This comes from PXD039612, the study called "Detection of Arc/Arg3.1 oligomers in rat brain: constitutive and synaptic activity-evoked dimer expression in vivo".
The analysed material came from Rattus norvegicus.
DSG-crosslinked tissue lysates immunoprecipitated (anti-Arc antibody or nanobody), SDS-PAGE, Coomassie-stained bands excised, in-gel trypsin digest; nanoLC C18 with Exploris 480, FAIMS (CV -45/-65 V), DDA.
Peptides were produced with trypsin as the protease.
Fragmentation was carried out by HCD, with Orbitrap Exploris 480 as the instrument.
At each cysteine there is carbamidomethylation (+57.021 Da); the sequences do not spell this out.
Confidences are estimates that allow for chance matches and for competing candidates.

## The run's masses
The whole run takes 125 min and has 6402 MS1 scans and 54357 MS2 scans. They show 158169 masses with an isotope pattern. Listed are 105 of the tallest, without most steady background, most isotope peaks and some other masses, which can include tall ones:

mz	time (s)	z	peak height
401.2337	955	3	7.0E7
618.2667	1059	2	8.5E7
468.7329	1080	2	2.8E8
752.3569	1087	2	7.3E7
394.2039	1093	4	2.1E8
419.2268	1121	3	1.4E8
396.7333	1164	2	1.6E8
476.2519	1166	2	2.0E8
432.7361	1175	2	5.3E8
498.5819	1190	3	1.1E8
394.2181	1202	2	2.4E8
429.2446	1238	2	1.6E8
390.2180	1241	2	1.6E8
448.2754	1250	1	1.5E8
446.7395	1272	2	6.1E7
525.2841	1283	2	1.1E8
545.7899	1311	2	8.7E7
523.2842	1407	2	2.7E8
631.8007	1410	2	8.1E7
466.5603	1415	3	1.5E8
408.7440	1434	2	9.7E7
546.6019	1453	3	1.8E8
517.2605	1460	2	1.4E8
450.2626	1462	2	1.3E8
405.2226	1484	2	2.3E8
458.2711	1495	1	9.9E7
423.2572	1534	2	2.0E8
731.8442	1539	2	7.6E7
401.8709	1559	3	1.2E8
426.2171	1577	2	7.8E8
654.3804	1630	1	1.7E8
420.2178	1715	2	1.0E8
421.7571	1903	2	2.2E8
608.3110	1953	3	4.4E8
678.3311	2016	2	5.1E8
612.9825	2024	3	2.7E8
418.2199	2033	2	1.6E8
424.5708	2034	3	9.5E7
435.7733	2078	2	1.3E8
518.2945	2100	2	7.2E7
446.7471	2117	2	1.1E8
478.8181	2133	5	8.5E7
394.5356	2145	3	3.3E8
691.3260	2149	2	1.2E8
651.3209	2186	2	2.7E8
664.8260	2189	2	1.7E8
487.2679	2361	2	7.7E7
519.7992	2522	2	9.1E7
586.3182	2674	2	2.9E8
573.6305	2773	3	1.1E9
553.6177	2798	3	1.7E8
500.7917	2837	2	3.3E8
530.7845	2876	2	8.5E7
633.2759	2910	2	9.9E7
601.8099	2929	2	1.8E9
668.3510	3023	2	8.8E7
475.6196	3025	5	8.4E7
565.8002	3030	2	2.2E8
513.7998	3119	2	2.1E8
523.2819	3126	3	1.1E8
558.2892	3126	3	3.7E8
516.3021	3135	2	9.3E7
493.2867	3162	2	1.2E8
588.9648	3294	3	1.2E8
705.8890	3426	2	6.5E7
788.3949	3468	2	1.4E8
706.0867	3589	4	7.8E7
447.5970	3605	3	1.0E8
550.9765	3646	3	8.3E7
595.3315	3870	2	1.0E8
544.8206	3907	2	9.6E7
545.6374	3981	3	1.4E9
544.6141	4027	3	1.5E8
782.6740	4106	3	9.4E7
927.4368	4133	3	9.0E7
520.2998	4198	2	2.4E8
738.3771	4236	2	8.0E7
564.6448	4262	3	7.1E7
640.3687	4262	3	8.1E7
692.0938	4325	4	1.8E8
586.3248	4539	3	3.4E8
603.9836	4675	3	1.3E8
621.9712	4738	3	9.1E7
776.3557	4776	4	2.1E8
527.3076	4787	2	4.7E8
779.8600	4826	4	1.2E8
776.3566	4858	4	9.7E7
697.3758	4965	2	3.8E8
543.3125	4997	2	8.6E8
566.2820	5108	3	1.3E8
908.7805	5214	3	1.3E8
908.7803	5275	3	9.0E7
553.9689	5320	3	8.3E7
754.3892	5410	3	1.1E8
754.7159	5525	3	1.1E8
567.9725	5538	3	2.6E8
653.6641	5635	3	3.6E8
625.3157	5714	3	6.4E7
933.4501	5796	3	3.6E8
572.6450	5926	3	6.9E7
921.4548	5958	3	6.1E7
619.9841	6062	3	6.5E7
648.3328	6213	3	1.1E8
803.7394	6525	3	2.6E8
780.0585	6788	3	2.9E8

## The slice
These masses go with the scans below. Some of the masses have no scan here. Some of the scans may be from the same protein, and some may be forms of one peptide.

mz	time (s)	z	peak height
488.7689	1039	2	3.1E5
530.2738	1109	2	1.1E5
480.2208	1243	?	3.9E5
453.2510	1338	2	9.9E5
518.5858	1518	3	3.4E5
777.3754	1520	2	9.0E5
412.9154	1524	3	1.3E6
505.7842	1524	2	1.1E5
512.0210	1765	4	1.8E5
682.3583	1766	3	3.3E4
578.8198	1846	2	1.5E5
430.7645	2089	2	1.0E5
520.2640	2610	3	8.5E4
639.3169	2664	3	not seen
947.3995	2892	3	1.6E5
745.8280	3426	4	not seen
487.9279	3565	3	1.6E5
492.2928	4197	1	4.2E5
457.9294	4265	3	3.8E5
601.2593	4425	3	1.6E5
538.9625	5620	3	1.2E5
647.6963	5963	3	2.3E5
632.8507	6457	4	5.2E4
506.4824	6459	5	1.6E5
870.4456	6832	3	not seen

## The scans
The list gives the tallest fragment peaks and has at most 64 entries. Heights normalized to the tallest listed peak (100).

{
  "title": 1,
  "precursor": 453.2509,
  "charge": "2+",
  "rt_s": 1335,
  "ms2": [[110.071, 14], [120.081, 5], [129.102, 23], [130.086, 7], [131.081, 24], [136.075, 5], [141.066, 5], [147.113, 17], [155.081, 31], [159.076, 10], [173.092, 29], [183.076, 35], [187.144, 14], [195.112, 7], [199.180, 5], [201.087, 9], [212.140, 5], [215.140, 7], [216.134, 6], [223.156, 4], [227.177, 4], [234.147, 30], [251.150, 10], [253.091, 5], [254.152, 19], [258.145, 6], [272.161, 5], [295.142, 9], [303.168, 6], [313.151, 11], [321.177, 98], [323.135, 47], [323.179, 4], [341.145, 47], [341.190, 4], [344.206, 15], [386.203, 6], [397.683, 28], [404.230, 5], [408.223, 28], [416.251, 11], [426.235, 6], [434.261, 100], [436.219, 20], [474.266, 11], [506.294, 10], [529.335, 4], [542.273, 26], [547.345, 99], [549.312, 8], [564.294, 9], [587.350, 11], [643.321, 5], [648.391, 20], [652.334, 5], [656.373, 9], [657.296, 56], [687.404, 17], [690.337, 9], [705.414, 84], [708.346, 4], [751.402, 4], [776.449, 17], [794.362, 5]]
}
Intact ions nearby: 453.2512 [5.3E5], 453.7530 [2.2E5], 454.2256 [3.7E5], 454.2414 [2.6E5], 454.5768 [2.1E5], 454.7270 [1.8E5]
Match: EAGTLLSSK
How sure: almost certain, 99%
Alternatives: -
Protein: Ankyrin repeat and MYND domain-containing protein 2 (Ankmy2, A0A0G2K8N6)
Annotation: 129.102 = y1-H2O | 130.086 = y1-NH3 | 131.081 = GT-CO internal | 141.066 = GT-H2O internal | 147.113 = y1 | 159.076 = GT internal | 173.092 = a2 | 183.076 = b2-H2O | 187.144 = TL-CO internal | 199.180 = LL-CO internal | 201.087 = b2 | 215.140 = TL internal | 216.134 = y2-H2O | 227.177 = LL internal | 234.147 = y2 | 254.152 = GTL-H2O internal | 272.161 = GTL internal | 303.168 = y3-H2O | 321.177 = y3 | 341.145 = b4-H2O | 344.206 = y7-H2O++ | 416.251 = y4-H2O | 434.261 = y4 | 529.335 = y5-H2O | 547.345 = y5 | 648.391 = y6 | 687.404 = y7-H2O | 705.414 = y7 | 776.449 = y8

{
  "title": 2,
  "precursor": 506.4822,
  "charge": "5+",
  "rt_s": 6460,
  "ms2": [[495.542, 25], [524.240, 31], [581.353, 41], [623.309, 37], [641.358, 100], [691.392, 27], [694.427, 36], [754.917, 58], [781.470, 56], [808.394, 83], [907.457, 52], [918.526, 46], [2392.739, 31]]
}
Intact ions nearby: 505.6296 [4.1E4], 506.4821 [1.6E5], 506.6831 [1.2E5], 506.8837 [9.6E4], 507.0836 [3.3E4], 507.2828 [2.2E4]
Match: DASHLVGQVLGAVSYLHSLGIVHR
How sure: highly likely, 90%
Alternatives: -
Protein: Calcium/calmodulin-dependent protein kinase type 1B (Pnck, O70150)
Annotation: 524.240 = b5 | 581.353 = y5 | 623.309 = b6 | 641.358 = y11++ | 694.427 = y6 | 754.917 = y14++ | 781.470 = y7 | 808.394 = b8 | 907.457 = b9 | 918.526 = y8

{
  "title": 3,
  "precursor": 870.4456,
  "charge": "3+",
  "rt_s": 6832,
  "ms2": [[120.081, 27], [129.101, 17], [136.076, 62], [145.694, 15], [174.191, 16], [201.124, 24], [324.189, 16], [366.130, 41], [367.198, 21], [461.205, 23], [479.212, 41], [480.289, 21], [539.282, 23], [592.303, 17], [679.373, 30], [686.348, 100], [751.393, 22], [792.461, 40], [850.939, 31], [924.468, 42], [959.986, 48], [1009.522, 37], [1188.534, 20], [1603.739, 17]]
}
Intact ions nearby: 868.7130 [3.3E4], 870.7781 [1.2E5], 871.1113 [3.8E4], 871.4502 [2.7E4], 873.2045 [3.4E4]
Match: LSYDIVAFAQNACQHVLAQLGYK
How sure: almost certain, 99%
Alternatives: -
Protein: Carbohydrate sulfotransferase 1 (Chst1, Q5RJQ0)
Annotation: 120.081 = Imm-F | 129.101 = y1-H2O | 136.076 = Imm-Y | 201.124 = b2 | 366.130 = SYD internal | 367.198 = y3 | 461.205 = b4-H2O | 479.212 = b4 | 480.289 = y4 | 592.303 = b5 | 679.373 = y6 | 751.393 = y13++ | 792.461 = y7 | 850.939 = y15++ | 924.468 = y16++ | 959.986 = y17++ | 1009.522 = y18++

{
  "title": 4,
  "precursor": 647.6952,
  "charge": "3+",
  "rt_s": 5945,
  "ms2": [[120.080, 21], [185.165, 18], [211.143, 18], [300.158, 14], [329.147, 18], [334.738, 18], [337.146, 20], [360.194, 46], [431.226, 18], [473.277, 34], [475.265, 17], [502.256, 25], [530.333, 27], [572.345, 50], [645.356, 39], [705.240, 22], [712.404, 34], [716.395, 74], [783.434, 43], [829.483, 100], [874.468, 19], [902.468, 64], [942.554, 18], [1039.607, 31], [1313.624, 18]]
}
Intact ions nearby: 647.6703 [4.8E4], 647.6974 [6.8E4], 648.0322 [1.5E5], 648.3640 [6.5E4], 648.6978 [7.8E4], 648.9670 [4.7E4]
Match: IVM(+15.99)LVSENPLLADAAALGK
How sure: almost certain, 99%
Alternatives: -
Protein: Ankyrin repeat and MYND domain-containing protein 2 (Ankmy2, A0A0G2K8N6)
Annotation: 185.165 = a2 | 211.143 = PL internal | 329.147 = ADAA internal | 360.194 = b3 | 473.277 = b4 | 530.333 = y6 | 572.345 = b5 | 645.356 = y7 | 716.395 = y8 | 829.483 = y9 | 874.468 = a8 | 902.468 = b8 | 942.554 = y10 | 1039.607 = y11

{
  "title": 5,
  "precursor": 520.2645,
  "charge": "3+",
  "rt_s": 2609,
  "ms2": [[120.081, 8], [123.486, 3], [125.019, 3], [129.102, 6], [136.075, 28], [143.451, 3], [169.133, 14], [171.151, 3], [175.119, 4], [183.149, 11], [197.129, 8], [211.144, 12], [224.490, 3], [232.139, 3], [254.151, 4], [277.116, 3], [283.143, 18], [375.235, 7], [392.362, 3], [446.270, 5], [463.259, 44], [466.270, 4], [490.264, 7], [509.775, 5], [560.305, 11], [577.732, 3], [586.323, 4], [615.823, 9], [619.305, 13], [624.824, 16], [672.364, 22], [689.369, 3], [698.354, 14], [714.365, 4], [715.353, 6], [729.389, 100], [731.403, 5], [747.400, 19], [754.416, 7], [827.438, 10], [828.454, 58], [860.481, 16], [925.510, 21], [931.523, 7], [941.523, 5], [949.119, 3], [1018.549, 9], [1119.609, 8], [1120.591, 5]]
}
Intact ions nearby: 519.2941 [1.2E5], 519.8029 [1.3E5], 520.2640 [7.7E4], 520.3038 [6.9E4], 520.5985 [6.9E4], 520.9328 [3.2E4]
Match: YFETSALKEDVTR
How sure: almost certain, 99%
Alternatives: -
Protein: Microtubule-associated protein 2 (Map2, P15146)
Annotation: 120.081 = Imm-F | 136.075 = Imm-Y | 175.119 = y1 | 277.116 = FE internal | 283.143 = a2 | 375.235 = y3 | 466.270 = y8++ | 490.264 = y4 | 509.775 = y9++ | 560.305 = y10++ | 615.823 = y11-H2O++ | 619.305 = y5 | 624.824 = y11++ | 698.354 = y12++ | 729.389 = y6-H2O | 747.400 = y6 | 860.481 = y7 | 931.523 = y8 | 1018.549 = y9 | 1119.609 = y10
Likely co-fragmented peptide: IPVGPETLGR [z=2] - 211.144 = b2 | 232.139 = y2 | 446.270 = y4 | 672.364 = y6 | 828.454 = y8 | 925.510 = y9

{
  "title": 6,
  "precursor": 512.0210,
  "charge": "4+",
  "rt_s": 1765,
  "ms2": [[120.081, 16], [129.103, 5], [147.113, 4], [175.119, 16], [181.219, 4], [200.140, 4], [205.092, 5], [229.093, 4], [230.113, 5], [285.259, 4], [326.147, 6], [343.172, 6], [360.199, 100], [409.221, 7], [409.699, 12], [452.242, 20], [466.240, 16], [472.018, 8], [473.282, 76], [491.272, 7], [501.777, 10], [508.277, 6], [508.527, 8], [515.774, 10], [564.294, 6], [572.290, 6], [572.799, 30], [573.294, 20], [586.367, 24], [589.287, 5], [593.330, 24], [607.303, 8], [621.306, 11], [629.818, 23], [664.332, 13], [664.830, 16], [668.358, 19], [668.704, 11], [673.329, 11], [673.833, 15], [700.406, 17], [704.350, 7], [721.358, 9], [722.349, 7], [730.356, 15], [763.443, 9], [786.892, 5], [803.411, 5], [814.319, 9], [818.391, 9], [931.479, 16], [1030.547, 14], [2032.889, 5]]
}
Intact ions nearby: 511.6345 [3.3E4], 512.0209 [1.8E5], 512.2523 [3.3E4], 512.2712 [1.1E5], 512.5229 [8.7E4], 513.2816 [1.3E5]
Match: GATLSHHNIVNNSNLIGQR
How sure: almost certain, 99%
Alternatives: -
Protein: Medium-chain acyl-CoA ligase ACSF2, mitochondrial (Acsf2, Q499N5)
Annotation: 175.119 = y1 | 229.093 = NN internal | 230.113 = b3 | 343.172 = y3-NH3 | 360.199 = y3 | 409.699 = b8++ | 466.240 = b9++ | 473.282 = y4 | 515.774 = b10++ | 572.799 = b11++ | 586.367 = y5 | 621.306 = b12-NH3++ | 629.818 = b12++ | 664.332 = b13-H2O++ | 664.830 = b13-H2O++ iso1 | 673.329 = b13++ | 673.833 = b13++ iso1 | 700.406 = y6 | 704.350 = b7 | 721.358 = b14-H2O++ | 730.356 = b14++ | 786.892 = b15++ | 818.391 = b8 | 931.479 = b9 | 1030.547 = b10

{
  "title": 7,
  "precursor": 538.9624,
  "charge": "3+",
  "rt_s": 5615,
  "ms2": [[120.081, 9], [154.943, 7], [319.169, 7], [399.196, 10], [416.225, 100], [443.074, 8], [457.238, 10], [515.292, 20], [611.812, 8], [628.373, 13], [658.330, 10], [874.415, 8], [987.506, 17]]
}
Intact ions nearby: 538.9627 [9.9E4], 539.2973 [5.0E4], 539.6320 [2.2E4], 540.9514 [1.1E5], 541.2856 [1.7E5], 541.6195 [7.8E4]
Match: SDTLQITDLLVPGSR
How sure: highly likely, 90%
Alternatives: -
Protein: Microtubule-associated protein 2 (Map2, P15146)
Annotation: 319.169 = y3 | 399.196 = y4-NH3 | 416.225 = y4 | 515.292 = y5 | 628.373 = y6 | 658.330 = b6 | 874.415 = b8 | 987.506 = b9

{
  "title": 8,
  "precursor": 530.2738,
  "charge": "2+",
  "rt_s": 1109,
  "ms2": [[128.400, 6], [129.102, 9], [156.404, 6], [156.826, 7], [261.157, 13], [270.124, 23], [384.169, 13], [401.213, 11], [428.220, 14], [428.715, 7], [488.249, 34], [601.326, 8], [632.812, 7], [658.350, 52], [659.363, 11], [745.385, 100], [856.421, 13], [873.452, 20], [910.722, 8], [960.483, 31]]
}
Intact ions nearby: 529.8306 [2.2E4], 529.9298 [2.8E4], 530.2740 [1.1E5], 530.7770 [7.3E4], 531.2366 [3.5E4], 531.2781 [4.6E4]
Match: VSQSGLSPER
How sure: almost certain, 99%
Alternatives: -
Protein: Probable proton-coupled zinc antiporter SLC30A3 (Slc30a3, Q6QIX3)
Annotation: 401.213 = y3 | 428.220 = y8-H2O++ | 428.715 = y8-NH3++ | 488.249 = y4 | 601.326 = y5 | 658.350 = y6 | 745.385 = y7 | 856.421 = y8-NH3 | 873.452 = y8 | 960.483 = y9

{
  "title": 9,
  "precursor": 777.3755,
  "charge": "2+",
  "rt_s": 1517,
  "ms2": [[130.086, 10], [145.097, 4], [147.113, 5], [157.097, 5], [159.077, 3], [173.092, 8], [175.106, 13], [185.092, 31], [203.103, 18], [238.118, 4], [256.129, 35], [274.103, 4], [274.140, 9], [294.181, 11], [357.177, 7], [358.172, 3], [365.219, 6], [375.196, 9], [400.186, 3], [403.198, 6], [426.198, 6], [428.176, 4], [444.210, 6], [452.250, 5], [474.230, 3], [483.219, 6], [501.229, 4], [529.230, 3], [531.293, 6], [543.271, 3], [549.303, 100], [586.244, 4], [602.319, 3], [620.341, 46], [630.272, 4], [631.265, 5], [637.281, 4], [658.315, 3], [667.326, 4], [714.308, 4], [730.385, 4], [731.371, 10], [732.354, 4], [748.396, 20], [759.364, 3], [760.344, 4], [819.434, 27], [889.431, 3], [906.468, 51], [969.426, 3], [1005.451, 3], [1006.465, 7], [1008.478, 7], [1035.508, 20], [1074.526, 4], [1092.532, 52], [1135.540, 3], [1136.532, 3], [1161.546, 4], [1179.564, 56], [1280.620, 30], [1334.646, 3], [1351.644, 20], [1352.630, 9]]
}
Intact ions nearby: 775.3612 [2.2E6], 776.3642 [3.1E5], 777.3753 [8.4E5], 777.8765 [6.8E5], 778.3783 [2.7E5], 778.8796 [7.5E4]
Match: TTATSGESAQAPSAFK
How sure: almost certain, 99%
Alternatives: -
Protein: Microtubule-associated protein 2 (Map2, P15146)
Annotation: 130.086 = y1-NH3 | 145.097 = TA-CO internal | 147.113 = y1 | 159.077 = SA internal | 173.092 = TA internal | 175.106 = a2 | 185.092 = b2-H2O | 203.103 = b2 | 256.129 = b3-H2O | 274.103 = SGE internal | 274.140 = b3 | 294.181 = y2 | 357.177 = b4-H2O | 358.172 = SAQA internal | 365.219 = y3 | 403.198 = PSAF internal | 444.210 = b5-H2O | 452.250 = y4 | 501.229 = b6-H2O | 531.293 = y5-H2O | 549.303 = y5 | 620.341 = y6 | 630.272 = b7-H2O | 667.326 = y14-H2O++ | 730.385 = y7-H2O | 731.371 = y7-NH3 | 748.396 = y7 | 819.434 = y8 | 889.431 = y9-NH3 | 906.468 = y9 | 1005.451 = b11 | 1035.508 = y10 | 1074.526 = y11-H2O | 1092.532 = y11 | 1161.546 = y12-H2O | 1179.564 = y12 | 1280.620 = y13 | 1351.644 = y14

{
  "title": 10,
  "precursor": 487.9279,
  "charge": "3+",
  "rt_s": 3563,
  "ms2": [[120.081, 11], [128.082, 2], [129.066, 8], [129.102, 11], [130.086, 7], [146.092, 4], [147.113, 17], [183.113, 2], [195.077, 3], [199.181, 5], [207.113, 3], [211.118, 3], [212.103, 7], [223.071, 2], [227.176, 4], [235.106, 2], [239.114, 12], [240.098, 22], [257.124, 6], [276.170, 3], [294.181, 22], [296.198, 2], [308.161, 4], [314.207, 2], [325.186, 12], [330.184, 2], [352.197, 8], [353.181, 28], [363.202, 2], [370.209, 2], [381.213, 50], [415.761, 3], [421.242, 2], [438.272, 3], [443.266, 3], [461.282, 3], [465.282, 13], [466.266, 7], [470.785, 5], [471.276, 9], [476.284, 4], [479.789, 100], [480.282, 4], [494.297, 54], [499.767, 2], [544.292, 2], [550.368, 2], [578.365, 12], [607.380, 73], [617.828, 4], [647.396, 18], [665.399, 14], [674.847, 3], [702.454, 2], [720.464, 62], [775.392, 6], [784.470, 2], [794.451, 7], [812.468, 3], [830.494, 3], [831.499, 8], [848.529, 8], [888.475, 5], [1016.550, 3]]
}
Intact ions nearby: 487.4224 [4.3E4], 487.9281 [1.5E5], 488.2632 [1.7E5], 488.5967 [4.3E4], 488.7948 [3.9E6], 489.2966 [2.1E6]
Match: LNFAQLKEEVDR
How sure: highly likely, 85%
Alternatives: -
Protein: Medium-chain acyl-CoA ligase ACSF2, mitochondrial (Acsf2, Q499N5)
Annotation: 120.081 = Imm-F | 499.767 = y8-H2O++ | 544.292 = y9++ | 617.828 = y10++ | 674.847 = y11++ | 775.392 = y6 | 888.475 = y7 | 1016.550 = y8
Likely co-fragmented peptide: QQILLSFK [z=2] - 147.113 = y1 | 257.124 = b2 | 294.181 = y2 | 370.209 = b3 | 381.213 = y3 | 494.297 = y4 | 607.380 = y5 | 720.464 = y6 | 848.529 = y7

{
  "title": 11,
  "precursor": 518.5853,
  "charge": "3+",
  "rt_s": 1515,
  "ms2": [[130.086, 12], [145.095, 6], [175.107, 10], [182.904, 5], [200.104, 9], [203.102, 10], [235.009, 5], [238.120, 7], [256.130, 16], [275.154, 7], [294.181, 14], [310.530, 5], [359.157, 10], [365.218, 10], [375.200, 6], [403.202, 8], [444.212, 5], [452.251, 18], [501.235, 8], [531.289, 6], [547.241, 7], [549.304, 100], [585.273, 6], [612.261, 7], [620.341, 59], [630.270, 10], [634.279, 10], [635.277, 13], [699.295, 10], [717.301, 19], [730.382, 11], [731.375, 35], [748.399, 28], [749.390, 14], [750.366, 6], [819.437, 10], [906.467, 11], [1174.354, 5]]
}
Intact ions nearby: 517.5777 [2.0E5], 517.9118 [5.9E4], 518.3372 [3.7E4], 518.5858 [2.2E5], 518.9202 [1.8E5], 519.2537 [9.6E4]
The same neutral mass as scan 9, at another charge and at about the same time. Recurring here: that scan's y2, y3, y4, y5, y6, y7, y8 and y9.
Match: TTATSGESAQAPSAFK
How sure: almost certain, 99%
Alternatives: -
Protein: Microtubule-associated protein 2 (Map2, P15146)
Annotation: 130.086 = y1-NH3 | 175.107 = a2 | 200.104 = AQ internal | 203.102 = b2 | 256.130 = b3-H2O | 275.154 = y5++ | 294.181 = y2 | 365.218 = y3 | 444.212 = b5-H2O | 452.251 = y4 | 501.235 = b6-H2O | 531.289 = y5-H2O | 549.304 = y5 | 620.341 = y6 | 630.270 = b7-H2O | 717.301 = b8-H2O | 730.382 = y7-H2O | 731.375 = y7-NH3 | 748.399 = y7 | 819.437 = y8 | 906.467 = y9

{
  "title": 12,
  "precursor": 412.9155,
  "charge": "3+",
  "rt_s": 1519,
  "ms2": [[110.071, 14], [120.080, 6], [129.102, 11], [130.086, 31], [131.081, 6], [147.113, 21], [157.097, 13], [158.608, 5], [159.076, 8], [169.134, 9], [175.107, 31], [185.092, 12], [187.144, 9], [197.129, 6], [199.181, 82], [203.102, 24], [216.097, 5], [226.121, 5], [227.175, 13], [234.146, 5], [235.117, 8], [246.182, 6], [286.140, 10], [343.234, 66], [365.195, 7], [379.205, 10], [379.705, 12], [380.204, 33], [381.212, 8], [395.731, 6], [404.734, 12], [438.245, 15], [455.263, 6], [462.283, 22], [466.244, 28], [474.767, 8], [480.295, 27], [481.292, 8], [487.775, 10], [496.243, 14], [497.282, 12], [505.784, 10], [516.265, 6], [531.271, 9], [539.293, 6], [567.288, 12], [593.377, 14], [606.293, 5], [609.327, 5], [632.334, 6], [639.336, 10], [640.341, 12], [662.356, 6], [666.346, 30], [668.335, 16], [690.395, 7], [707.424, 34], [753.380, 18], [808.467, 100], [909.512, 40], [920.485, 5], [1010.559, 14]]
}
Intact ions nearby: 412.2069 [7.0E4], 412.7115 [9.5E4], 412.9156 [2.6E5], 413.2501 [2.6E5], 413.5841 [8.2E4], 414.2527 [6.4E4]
Match: IITTTNLHPVK
How sure: almost certain, 99%
Alternatives: -
Protein: Ankyrin repeat and MYND domain-containing protein 2 (Ankmy2, A0A0G2K8N6)
Annotation: 110.071 = Imm-H | 129.102 = y1-H2O | 130.086 = y1-NH3 | 147.113 = y1 | 169.134 = PV-CO internal | 175.107 = TT-CO internal | 185.092 = TT-H2O internal | 197.129 = PV internal | 199.181 = a2 | 203.102 = TT internal | 216.097 = TN internal | 227.175 = b2 | 235.117 = HP internal | 246.182 = y2 | 343.234 = y3 | 365.195 = NLH internal | 395.731 = y7-H2O++ | 404.734 = y7++ | 455.263 = y8++ | 462.283 = y4-H2O | 466.244 = TNLH internal | 480.295 = y4 | 487.775 = b9-NH3++ | 505.784 = y9++ | 593.377 = y5 | 690.395 = y6-NH3 | 707.424 = y6 | 808.467 = y7 | 909.512 = y8 | 1010.559 = y9

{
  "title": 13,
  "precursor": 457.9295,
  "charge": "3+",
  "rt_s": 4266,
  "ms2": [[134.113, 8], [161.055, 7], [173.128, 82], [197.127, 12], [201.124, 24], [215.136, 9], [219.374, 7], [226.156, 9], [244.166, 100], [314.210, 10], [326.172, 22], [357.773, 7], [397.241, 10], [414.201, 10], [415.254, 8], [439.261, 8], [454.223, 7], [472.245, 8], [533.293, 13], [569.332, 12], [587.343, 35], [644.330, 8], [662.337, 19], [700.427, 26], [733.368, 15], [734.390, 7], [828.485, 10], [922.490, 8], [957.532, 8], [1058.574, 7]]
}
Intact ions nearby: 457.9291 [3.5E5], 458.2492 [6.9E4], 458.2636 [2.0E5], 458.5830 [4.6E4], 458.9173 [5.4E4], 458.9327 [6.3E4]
Match: SILTEQLETIPK
How sure: almost certain, 99%
Alternatives: -
Protein: Microtubule-associated protein 2 (Map2, P15146)
Annotation: 173.128 = a2 | 201.124 = b2 | 226.156 = y2-H2O | 244.166 = y2 | 314.210 = b3 | 397.241 = b4-H2O | 415.254 = b4 | 472.245 = LTEQ internal | 569.332 = y5-H2O | 587.343 = y5 | 700.427 = y6 | 828.485 = y7 | 957.532 = y8 | 1058.574 = y9

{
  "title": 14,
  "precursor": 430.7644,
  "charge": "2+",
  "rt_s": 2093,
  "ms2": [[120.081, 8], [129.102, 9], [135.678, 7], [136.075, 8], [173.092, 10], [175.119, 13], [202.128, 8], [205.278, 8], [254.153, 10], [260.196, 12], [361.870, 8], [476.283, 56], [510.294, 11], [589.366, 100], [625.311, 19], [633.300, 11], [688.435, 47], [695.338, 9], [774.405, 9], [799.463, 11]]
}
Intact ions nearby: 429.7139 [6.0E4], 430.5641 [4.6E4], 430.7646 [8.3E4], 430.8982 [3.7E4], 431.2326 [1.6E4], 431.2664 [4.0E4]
Match: ATVLSTLR
How sure: almost certain, 99%
Alternatives: -
Protein: Putative GTP-binding protein 6 (Gtpbp6, A0A8I5ZU18)
Annotation: 173.092 = b2 | 175.119 = y1 | 254.153 = b3-H2O | 476.283 = y4 | 589.366 = y5 | 688.435 = y6

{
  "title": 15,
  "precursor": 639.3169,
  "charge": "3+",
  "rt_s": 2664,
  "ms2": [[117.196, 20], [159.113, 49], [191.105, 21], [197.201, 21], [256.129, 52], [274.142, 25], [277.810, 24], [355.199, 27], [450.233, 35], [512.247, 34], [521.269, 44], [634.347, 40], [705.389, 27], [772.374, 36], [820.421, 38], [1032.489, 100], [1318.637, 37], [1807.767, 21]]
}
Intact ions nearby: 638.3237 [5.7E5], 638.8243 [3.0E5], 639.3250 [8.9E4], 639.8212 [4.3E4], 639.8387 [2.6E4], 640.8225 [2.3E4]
Match: SVSVPQGTQPDDALASTSR
How sure: almost certain, 99%
Alternatives: -
Protein: PNMA family member 8A (Pnma8a, A0ABK0LV36)
Annotation: 159.113 = a2 | 256.129 = b3-H2O | 274.142 = b3 | 355.199 = b4-H2O | 450.233 = y4 | 512.247 = PQGTQ internal | 521.269 = y5 | 634.347 = y6 | 705.389 = y7 | 772.374 = y15++ | 820.421 = y8 | 1032.489 = y10 | 1318.637 = y13

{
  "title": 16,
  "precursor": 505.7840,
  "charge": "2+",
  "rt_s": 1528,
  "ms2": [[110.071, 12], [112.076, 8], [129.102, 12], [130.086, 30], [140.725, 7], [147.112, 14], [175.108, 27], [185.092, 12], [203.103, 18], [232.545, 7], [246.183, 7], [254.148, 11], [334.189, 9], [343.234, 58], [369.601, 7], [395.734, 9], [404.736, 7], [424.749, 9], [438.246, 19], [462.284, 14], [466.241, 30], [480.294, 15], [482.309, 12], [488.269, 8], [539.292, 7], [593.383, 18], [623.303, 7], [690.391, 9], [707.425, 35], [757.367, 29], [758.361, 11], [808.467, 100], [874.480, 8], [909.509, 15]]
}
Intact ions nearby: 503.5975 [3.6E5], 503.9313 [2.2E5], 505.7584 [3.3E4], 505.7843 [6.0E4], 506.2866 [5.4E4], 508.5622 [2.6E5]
Against scan 12, this peptide measures about 226.17 Da lighter. The two peak together, so the shorter may have broken off the longer in the ion source. Recurring here: that scan's y2, y3, y4, y5, y6, y7, y7++ and y8.
Match: TTTNLHPVK
How sure: almost certain, 99%
Alternatives: -
Protein: Ankyrin repeat and MYND domain-containing protein 2 (Ankmy2, A0A0G2K8N6)
Annotation: 110.071 = Imm-H | 129.102 = y1-H2O | 130.086 = y1-NH3 | 147.112 = y1 | 175.108 = a2 | 185.092 = b2-H2O | 203.103 = b2 | 246.183 = y2 | 334.189 = HPV internal | 343.234 = y3 | 395.734 = y7-H2O++ | 404.736 = y7++ | 462.284 = y4-H2O | 466.241 = TNLH internal | 480.294 = y4 | 593.383 = y5 | 690.391 = y6-NH3 | 707.425 = y6 | 808.467 = y7 | 909.509 = y8

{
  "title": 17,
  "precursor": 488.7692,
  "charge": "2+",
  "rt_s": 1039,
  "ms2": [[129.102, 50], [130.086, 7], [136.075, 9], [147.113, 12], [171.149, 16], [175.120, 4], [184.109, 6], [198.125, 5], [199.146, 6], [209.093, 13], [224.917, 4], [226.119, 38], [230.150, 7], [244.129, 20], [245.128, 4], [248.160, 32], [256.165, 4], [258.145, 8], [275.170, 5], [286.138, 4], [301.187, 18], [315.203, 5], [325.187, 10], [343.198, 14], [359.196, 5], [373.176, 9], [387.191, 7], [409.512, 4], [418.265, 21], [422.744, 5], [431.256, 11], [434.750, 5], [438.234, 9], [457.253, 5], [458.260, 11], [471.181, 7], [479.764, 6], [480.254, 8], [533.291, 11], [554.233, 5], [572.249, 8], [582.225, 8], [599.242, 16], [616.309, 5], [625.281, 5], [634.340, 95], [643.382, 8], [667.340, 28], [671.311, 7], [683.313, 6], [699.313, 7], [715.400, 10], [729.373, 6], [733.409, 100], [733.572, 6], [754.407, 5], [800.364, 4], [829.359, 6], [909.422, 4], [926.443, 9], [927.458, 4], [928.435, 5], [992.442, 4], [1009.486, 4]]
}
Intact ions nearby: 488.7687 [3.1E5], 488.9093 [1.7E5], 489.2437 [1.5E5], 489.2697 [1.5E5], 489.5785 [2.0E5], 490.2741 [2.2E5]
Match: DKVTDGITK
How sure: almost certain, 99%
Alternatives: -
Protein: Microtubule-associated protein 2 (Map2, P15146)
Annotation: 129.102 = y1-H2O | 130.086 = y1-NH3 | 147.113 = y1 | 226.119 = b2-H2O | 230.150 = y2-H2O | 244.129 = b2 | 248.160 = y2 | 258.145 = y5-H2O++ | 286.138 = DGI internal | 315.203 = a3 | 325.187 = b3-H2O | 343.198 = b3 | 418.265 = y4 | 422.744 = y8-NH3++ | 431.256 = y8++ | 479.764 = precursor-H2O++ | 480.254 = precursor-NH3++ | 533.291 = y5 | 634.340 = y6 | 715.400 = y7-H2O | 729.373 = b7 | 733.409 = y7

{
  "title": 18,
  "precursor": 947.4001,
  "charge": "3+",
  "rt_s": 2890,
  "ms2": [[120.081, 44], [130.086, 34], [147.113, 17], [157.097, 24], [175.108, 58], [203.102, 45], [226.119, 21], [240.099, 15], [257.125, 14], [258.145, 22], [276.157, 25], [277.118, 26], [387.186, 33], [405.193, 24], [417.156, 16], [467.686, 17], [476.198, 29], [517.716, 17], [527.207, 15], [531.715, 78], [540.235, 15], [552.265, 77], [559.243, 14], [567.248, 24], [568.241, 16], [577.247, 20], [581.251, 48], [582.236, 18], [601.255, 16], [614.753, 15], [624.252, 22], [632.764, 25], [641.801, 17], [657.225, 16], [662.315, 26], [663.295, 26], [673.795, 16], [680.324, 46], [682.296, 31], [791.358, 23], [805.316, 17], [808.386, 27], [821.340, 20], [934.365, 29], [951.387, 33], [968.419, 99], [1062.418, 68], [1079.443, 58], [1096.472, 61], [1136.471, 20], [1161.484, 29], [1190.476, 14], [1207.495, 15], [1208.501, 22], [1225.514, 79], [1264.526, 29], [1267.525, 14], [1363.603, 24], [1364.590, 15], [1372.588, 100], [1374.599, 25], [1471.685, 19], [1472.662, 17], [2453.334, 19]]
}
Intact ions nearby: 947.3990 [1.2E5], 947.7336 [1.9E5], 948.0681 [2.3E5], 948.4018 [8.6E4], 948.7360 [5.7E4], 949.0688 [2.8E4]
Match: TTPQYM(+15.99)ENMEQVFEQCQQFEEK
How sure: about even, 55%
Alternatives: TTPQYMENM(+15.99)EQVFEQCQQFEEK - about even, 40%
Same sequence; the site is what is uncertain.
Protein: Protein kinase C and casein kinase substrate in neurons 2 protein (Pacsin2, Q9QY17)
Annotation (top candidate): 120.081 = Imm-F | 130.086 = y1-NH3 | 147.113 = y1 | 175.108 = a2 | 203.102 = b2 | 226.119 = PQ internal | 257.125 = QQ internal | 258.145 = y2-H2O | 276.157 = y2 | 277.118 = FE internal | 387.186 = y3-H2O | 417.156 = QCQ internal | 476.198 = y7-NH3++ | 552.265 = y4 | 662.315 = y5-H2O | 663.295 = y5-NH3 | 680.324 = y5 | 791.358 = y6-NH3 | 808.386 = y6 | 951.387 = y7-NH3 | 968.419 = y7 | 1079.443 = y8-NH3 | 1096.472 = y8 | 1207.495 = y9-H2O | 1208.501 = y9-H2O iso1 | 1225.514 = y9 | 1372.588 = y10

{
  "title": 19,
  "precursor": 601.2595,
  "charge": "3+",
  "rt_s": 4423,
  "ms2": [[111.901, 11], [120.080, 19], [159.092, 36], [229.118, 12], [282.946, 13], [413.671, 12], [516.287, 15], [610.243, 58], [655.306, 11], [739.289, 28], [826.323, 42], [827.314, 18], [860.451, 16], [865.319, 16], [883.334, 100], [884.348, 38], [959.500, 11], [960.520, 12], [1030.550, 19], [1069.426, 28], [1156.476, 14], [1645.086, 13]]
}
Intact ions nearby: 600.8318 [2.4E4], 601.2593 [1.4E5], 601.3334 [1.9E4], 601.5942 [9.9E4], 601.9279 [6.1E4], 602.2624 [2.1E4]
Match: LDVGNFSWGSECCTR(+14.02)
How sure: less likely, 35%
Alternatives: -
Protein: Small ribosomal subunit protein eS8 (Rps8, P62243), if the peptide is right
Annotation: 120.080 = Imm-F | 159.092 = Imm-W | 229.118 = b2 | 610.243 = y4 | 739.289 = y5 | 826.323 = y6 | 865.319 = y7-H2O | 883.334 = y7 | 1069.426 = y8

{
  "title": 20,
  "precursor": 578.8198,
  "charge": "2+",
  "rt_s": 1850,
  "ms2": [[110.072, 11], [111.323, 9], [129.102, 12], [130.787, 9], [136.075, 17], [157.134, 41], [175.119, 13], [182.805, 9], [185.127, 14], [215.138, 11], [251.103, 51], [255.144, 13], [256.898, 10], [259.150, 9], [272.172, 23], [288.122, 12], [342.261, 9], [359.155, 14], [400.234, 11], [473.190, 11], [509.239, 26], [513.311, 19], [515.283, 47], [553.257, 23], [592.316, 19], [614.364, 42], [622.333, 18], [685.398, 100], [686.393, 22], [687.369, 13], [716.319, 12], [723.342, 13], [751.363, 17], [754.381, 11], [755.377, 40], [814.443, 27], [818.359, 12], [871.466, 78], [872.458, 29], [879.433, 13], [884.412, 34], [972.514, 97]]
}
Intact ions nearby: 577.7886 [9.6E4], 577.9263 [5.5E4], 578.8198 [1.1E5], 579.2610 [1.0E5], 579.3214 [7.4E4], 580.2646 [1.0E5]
Match: ALTGEATLQPR
How sure: almost certain, 99%
Alternatives: -
Protein: Putative GTP-binding protein 6 (Gtpbp6, A0A8I5ZU18)
Annotation: 157.134 = a2 | 175.119 = y1 | 185.127 = b2 | 215.138 = LT internal | 255.144 = y2-NH3 | 272.172 = y2 | 288.122 = TGE internal | 359.155 = TGEA internal | 400.234 = y3 | 513.311 = y4 | 614.364 = y5 | 685.398 = y6 | 814.443 = y7 | 871.466 = y8 | 972.514 = y9

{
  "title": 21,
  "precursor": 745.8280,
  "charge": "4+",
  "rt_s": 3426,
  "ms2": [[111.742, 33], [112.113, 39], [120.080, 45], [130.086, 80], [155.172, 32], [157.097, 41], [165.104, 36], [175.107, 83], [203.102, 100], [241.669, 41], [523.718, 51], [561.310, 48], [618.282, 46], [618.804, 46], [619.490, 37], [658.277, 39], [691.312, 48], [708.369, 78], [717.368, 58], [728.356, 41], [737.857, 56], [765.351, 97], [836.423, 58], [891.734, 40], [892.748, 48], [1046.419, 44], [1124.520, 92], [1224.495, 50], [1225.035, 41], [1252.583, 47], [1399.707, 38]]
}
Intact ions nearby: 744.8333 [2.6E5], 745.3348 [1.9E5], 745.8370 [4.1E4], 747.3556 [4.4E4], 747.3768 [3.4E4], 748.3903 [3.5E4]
Match: TTPQYMENMEQVFEQCQQFEEKR
How sure: highly likely, 90%
Alternatives: -
Protein: Protein kinase C and casein kinase substrate in neurons 2 protein (Pacsin2, Q9QY17)
Annotation: 120.080 = Imm-F | 175.107 = a2 | 203.102 = b2 | 561.310 = y4 | 618.282 = y9-NH3++ | 691.312 = y10++ | 708.369 = y5 | 836.423 = y6 | 1124.520 = y8 | 1252.583 = y9

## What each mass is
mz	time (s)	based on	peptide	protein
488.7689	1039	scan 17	DKVTDGITK	Map2
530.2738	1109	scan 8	VSQSGLSPER	Slc30a3
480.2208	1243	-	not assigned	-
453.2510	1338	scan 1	EAGTLLSSK	Ankmy2
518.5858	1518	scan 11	TTATSGESAQAPSAFK	Map2
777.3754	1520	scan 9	TTATSGESAQAPSAFK	Map2
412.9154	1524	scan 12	IITTTNLHPVK	Ankmy2
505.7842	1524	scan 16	TTTNLHPVK	Ankmy2
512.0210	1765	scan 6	GATLSHHNIVNNSNLIGQR	Acsf2
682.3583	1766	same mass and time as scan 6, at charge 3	GATLSHHNIVNNSNLIGQR	Acsf2
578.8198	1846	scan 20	ALTGEATLQPR	Gtpbp6
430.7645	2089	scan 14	ATVLSTLR	Gtpbp6
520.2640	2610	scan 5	YFETSALKEDVTR	Map2
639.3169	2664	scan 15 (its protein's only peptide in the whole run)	SVSVPQGTQPDDALASTSR	Pnma8a (rests on one peptide)
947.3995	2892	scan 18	TTPQYM(+15.99)ENMEQVFEQCQQFEEK (site uncertain)	Pacsin2
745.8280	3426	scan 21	TTPQYMENMEQVFEQCQQFEEKR	Pacsin2
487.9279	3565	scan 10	LNFAQLKEEVDR	Acsf2
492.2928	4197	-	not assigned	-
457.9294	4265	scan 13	SILTEQLETIPK	Map2
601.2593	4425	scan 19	LDVGNFSWGSECCTR(+14.02) (only a guess)	Rps8, if the peptide is right
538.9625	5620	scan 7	SDTLQITDLLVPGSR	Map2
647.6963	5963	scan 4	IVM(+15.99)LVSENPLLADAAALGK	Ankmy2
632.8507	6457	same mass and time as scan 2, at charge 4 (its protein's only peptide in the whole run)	DASHLVGQVLGAVSYLHSLGIVHR	Pnck (rests on one peptide)
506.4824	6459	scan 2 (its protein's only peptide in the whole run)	DASHLVGQVLGAVSYLHSLGIVHR	Pnck (rests on one peptide)
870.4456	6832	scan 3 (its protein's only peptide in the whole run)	LSYDIVAFAQNACQHVLAQLGYK	Chst1 (rests on one peptide)

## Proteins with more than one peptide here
- Scans 1, 4, 12 and 16: 4 peptides of Ankyrin repeat and MYND domain-containing protein 2 (Ankmy2, A0A0G2K8N6). These scans cover residues 27-35 and 167-196 of its 436 residues.
- Scans 5, 7, 9, 11, 13 and 17: 5 peptides of Microtubule-associated protein 2 (Map2, P15146). These scans cover residues 572-584, 1259-1273, 1404-1415, 1513-1528 and 1532-1540 of its 1861 residues.
- Scans 6 and 10: 2 peptides of Medium-chain acyl-CoA ligase ACSF2, mitochondrial (Acsf2, Q499N5). These scans cover residues 100-111 and 272-290 of its 615 residues.
- Scans 14 and 20: 2 peptides of Putative GTP-binding protein 6 (Gtpbp6, A0A8I5ZU18). These scans cover residues 322-332 and 403-410 of its 534 residues.
- Scans 18 and 21: 2 peptides of Protein kinase C and casein kinase substrate in neurons 2 protein (Pacsin2, Q9QY17). These scans cover residues 218-240 of its 488 residues.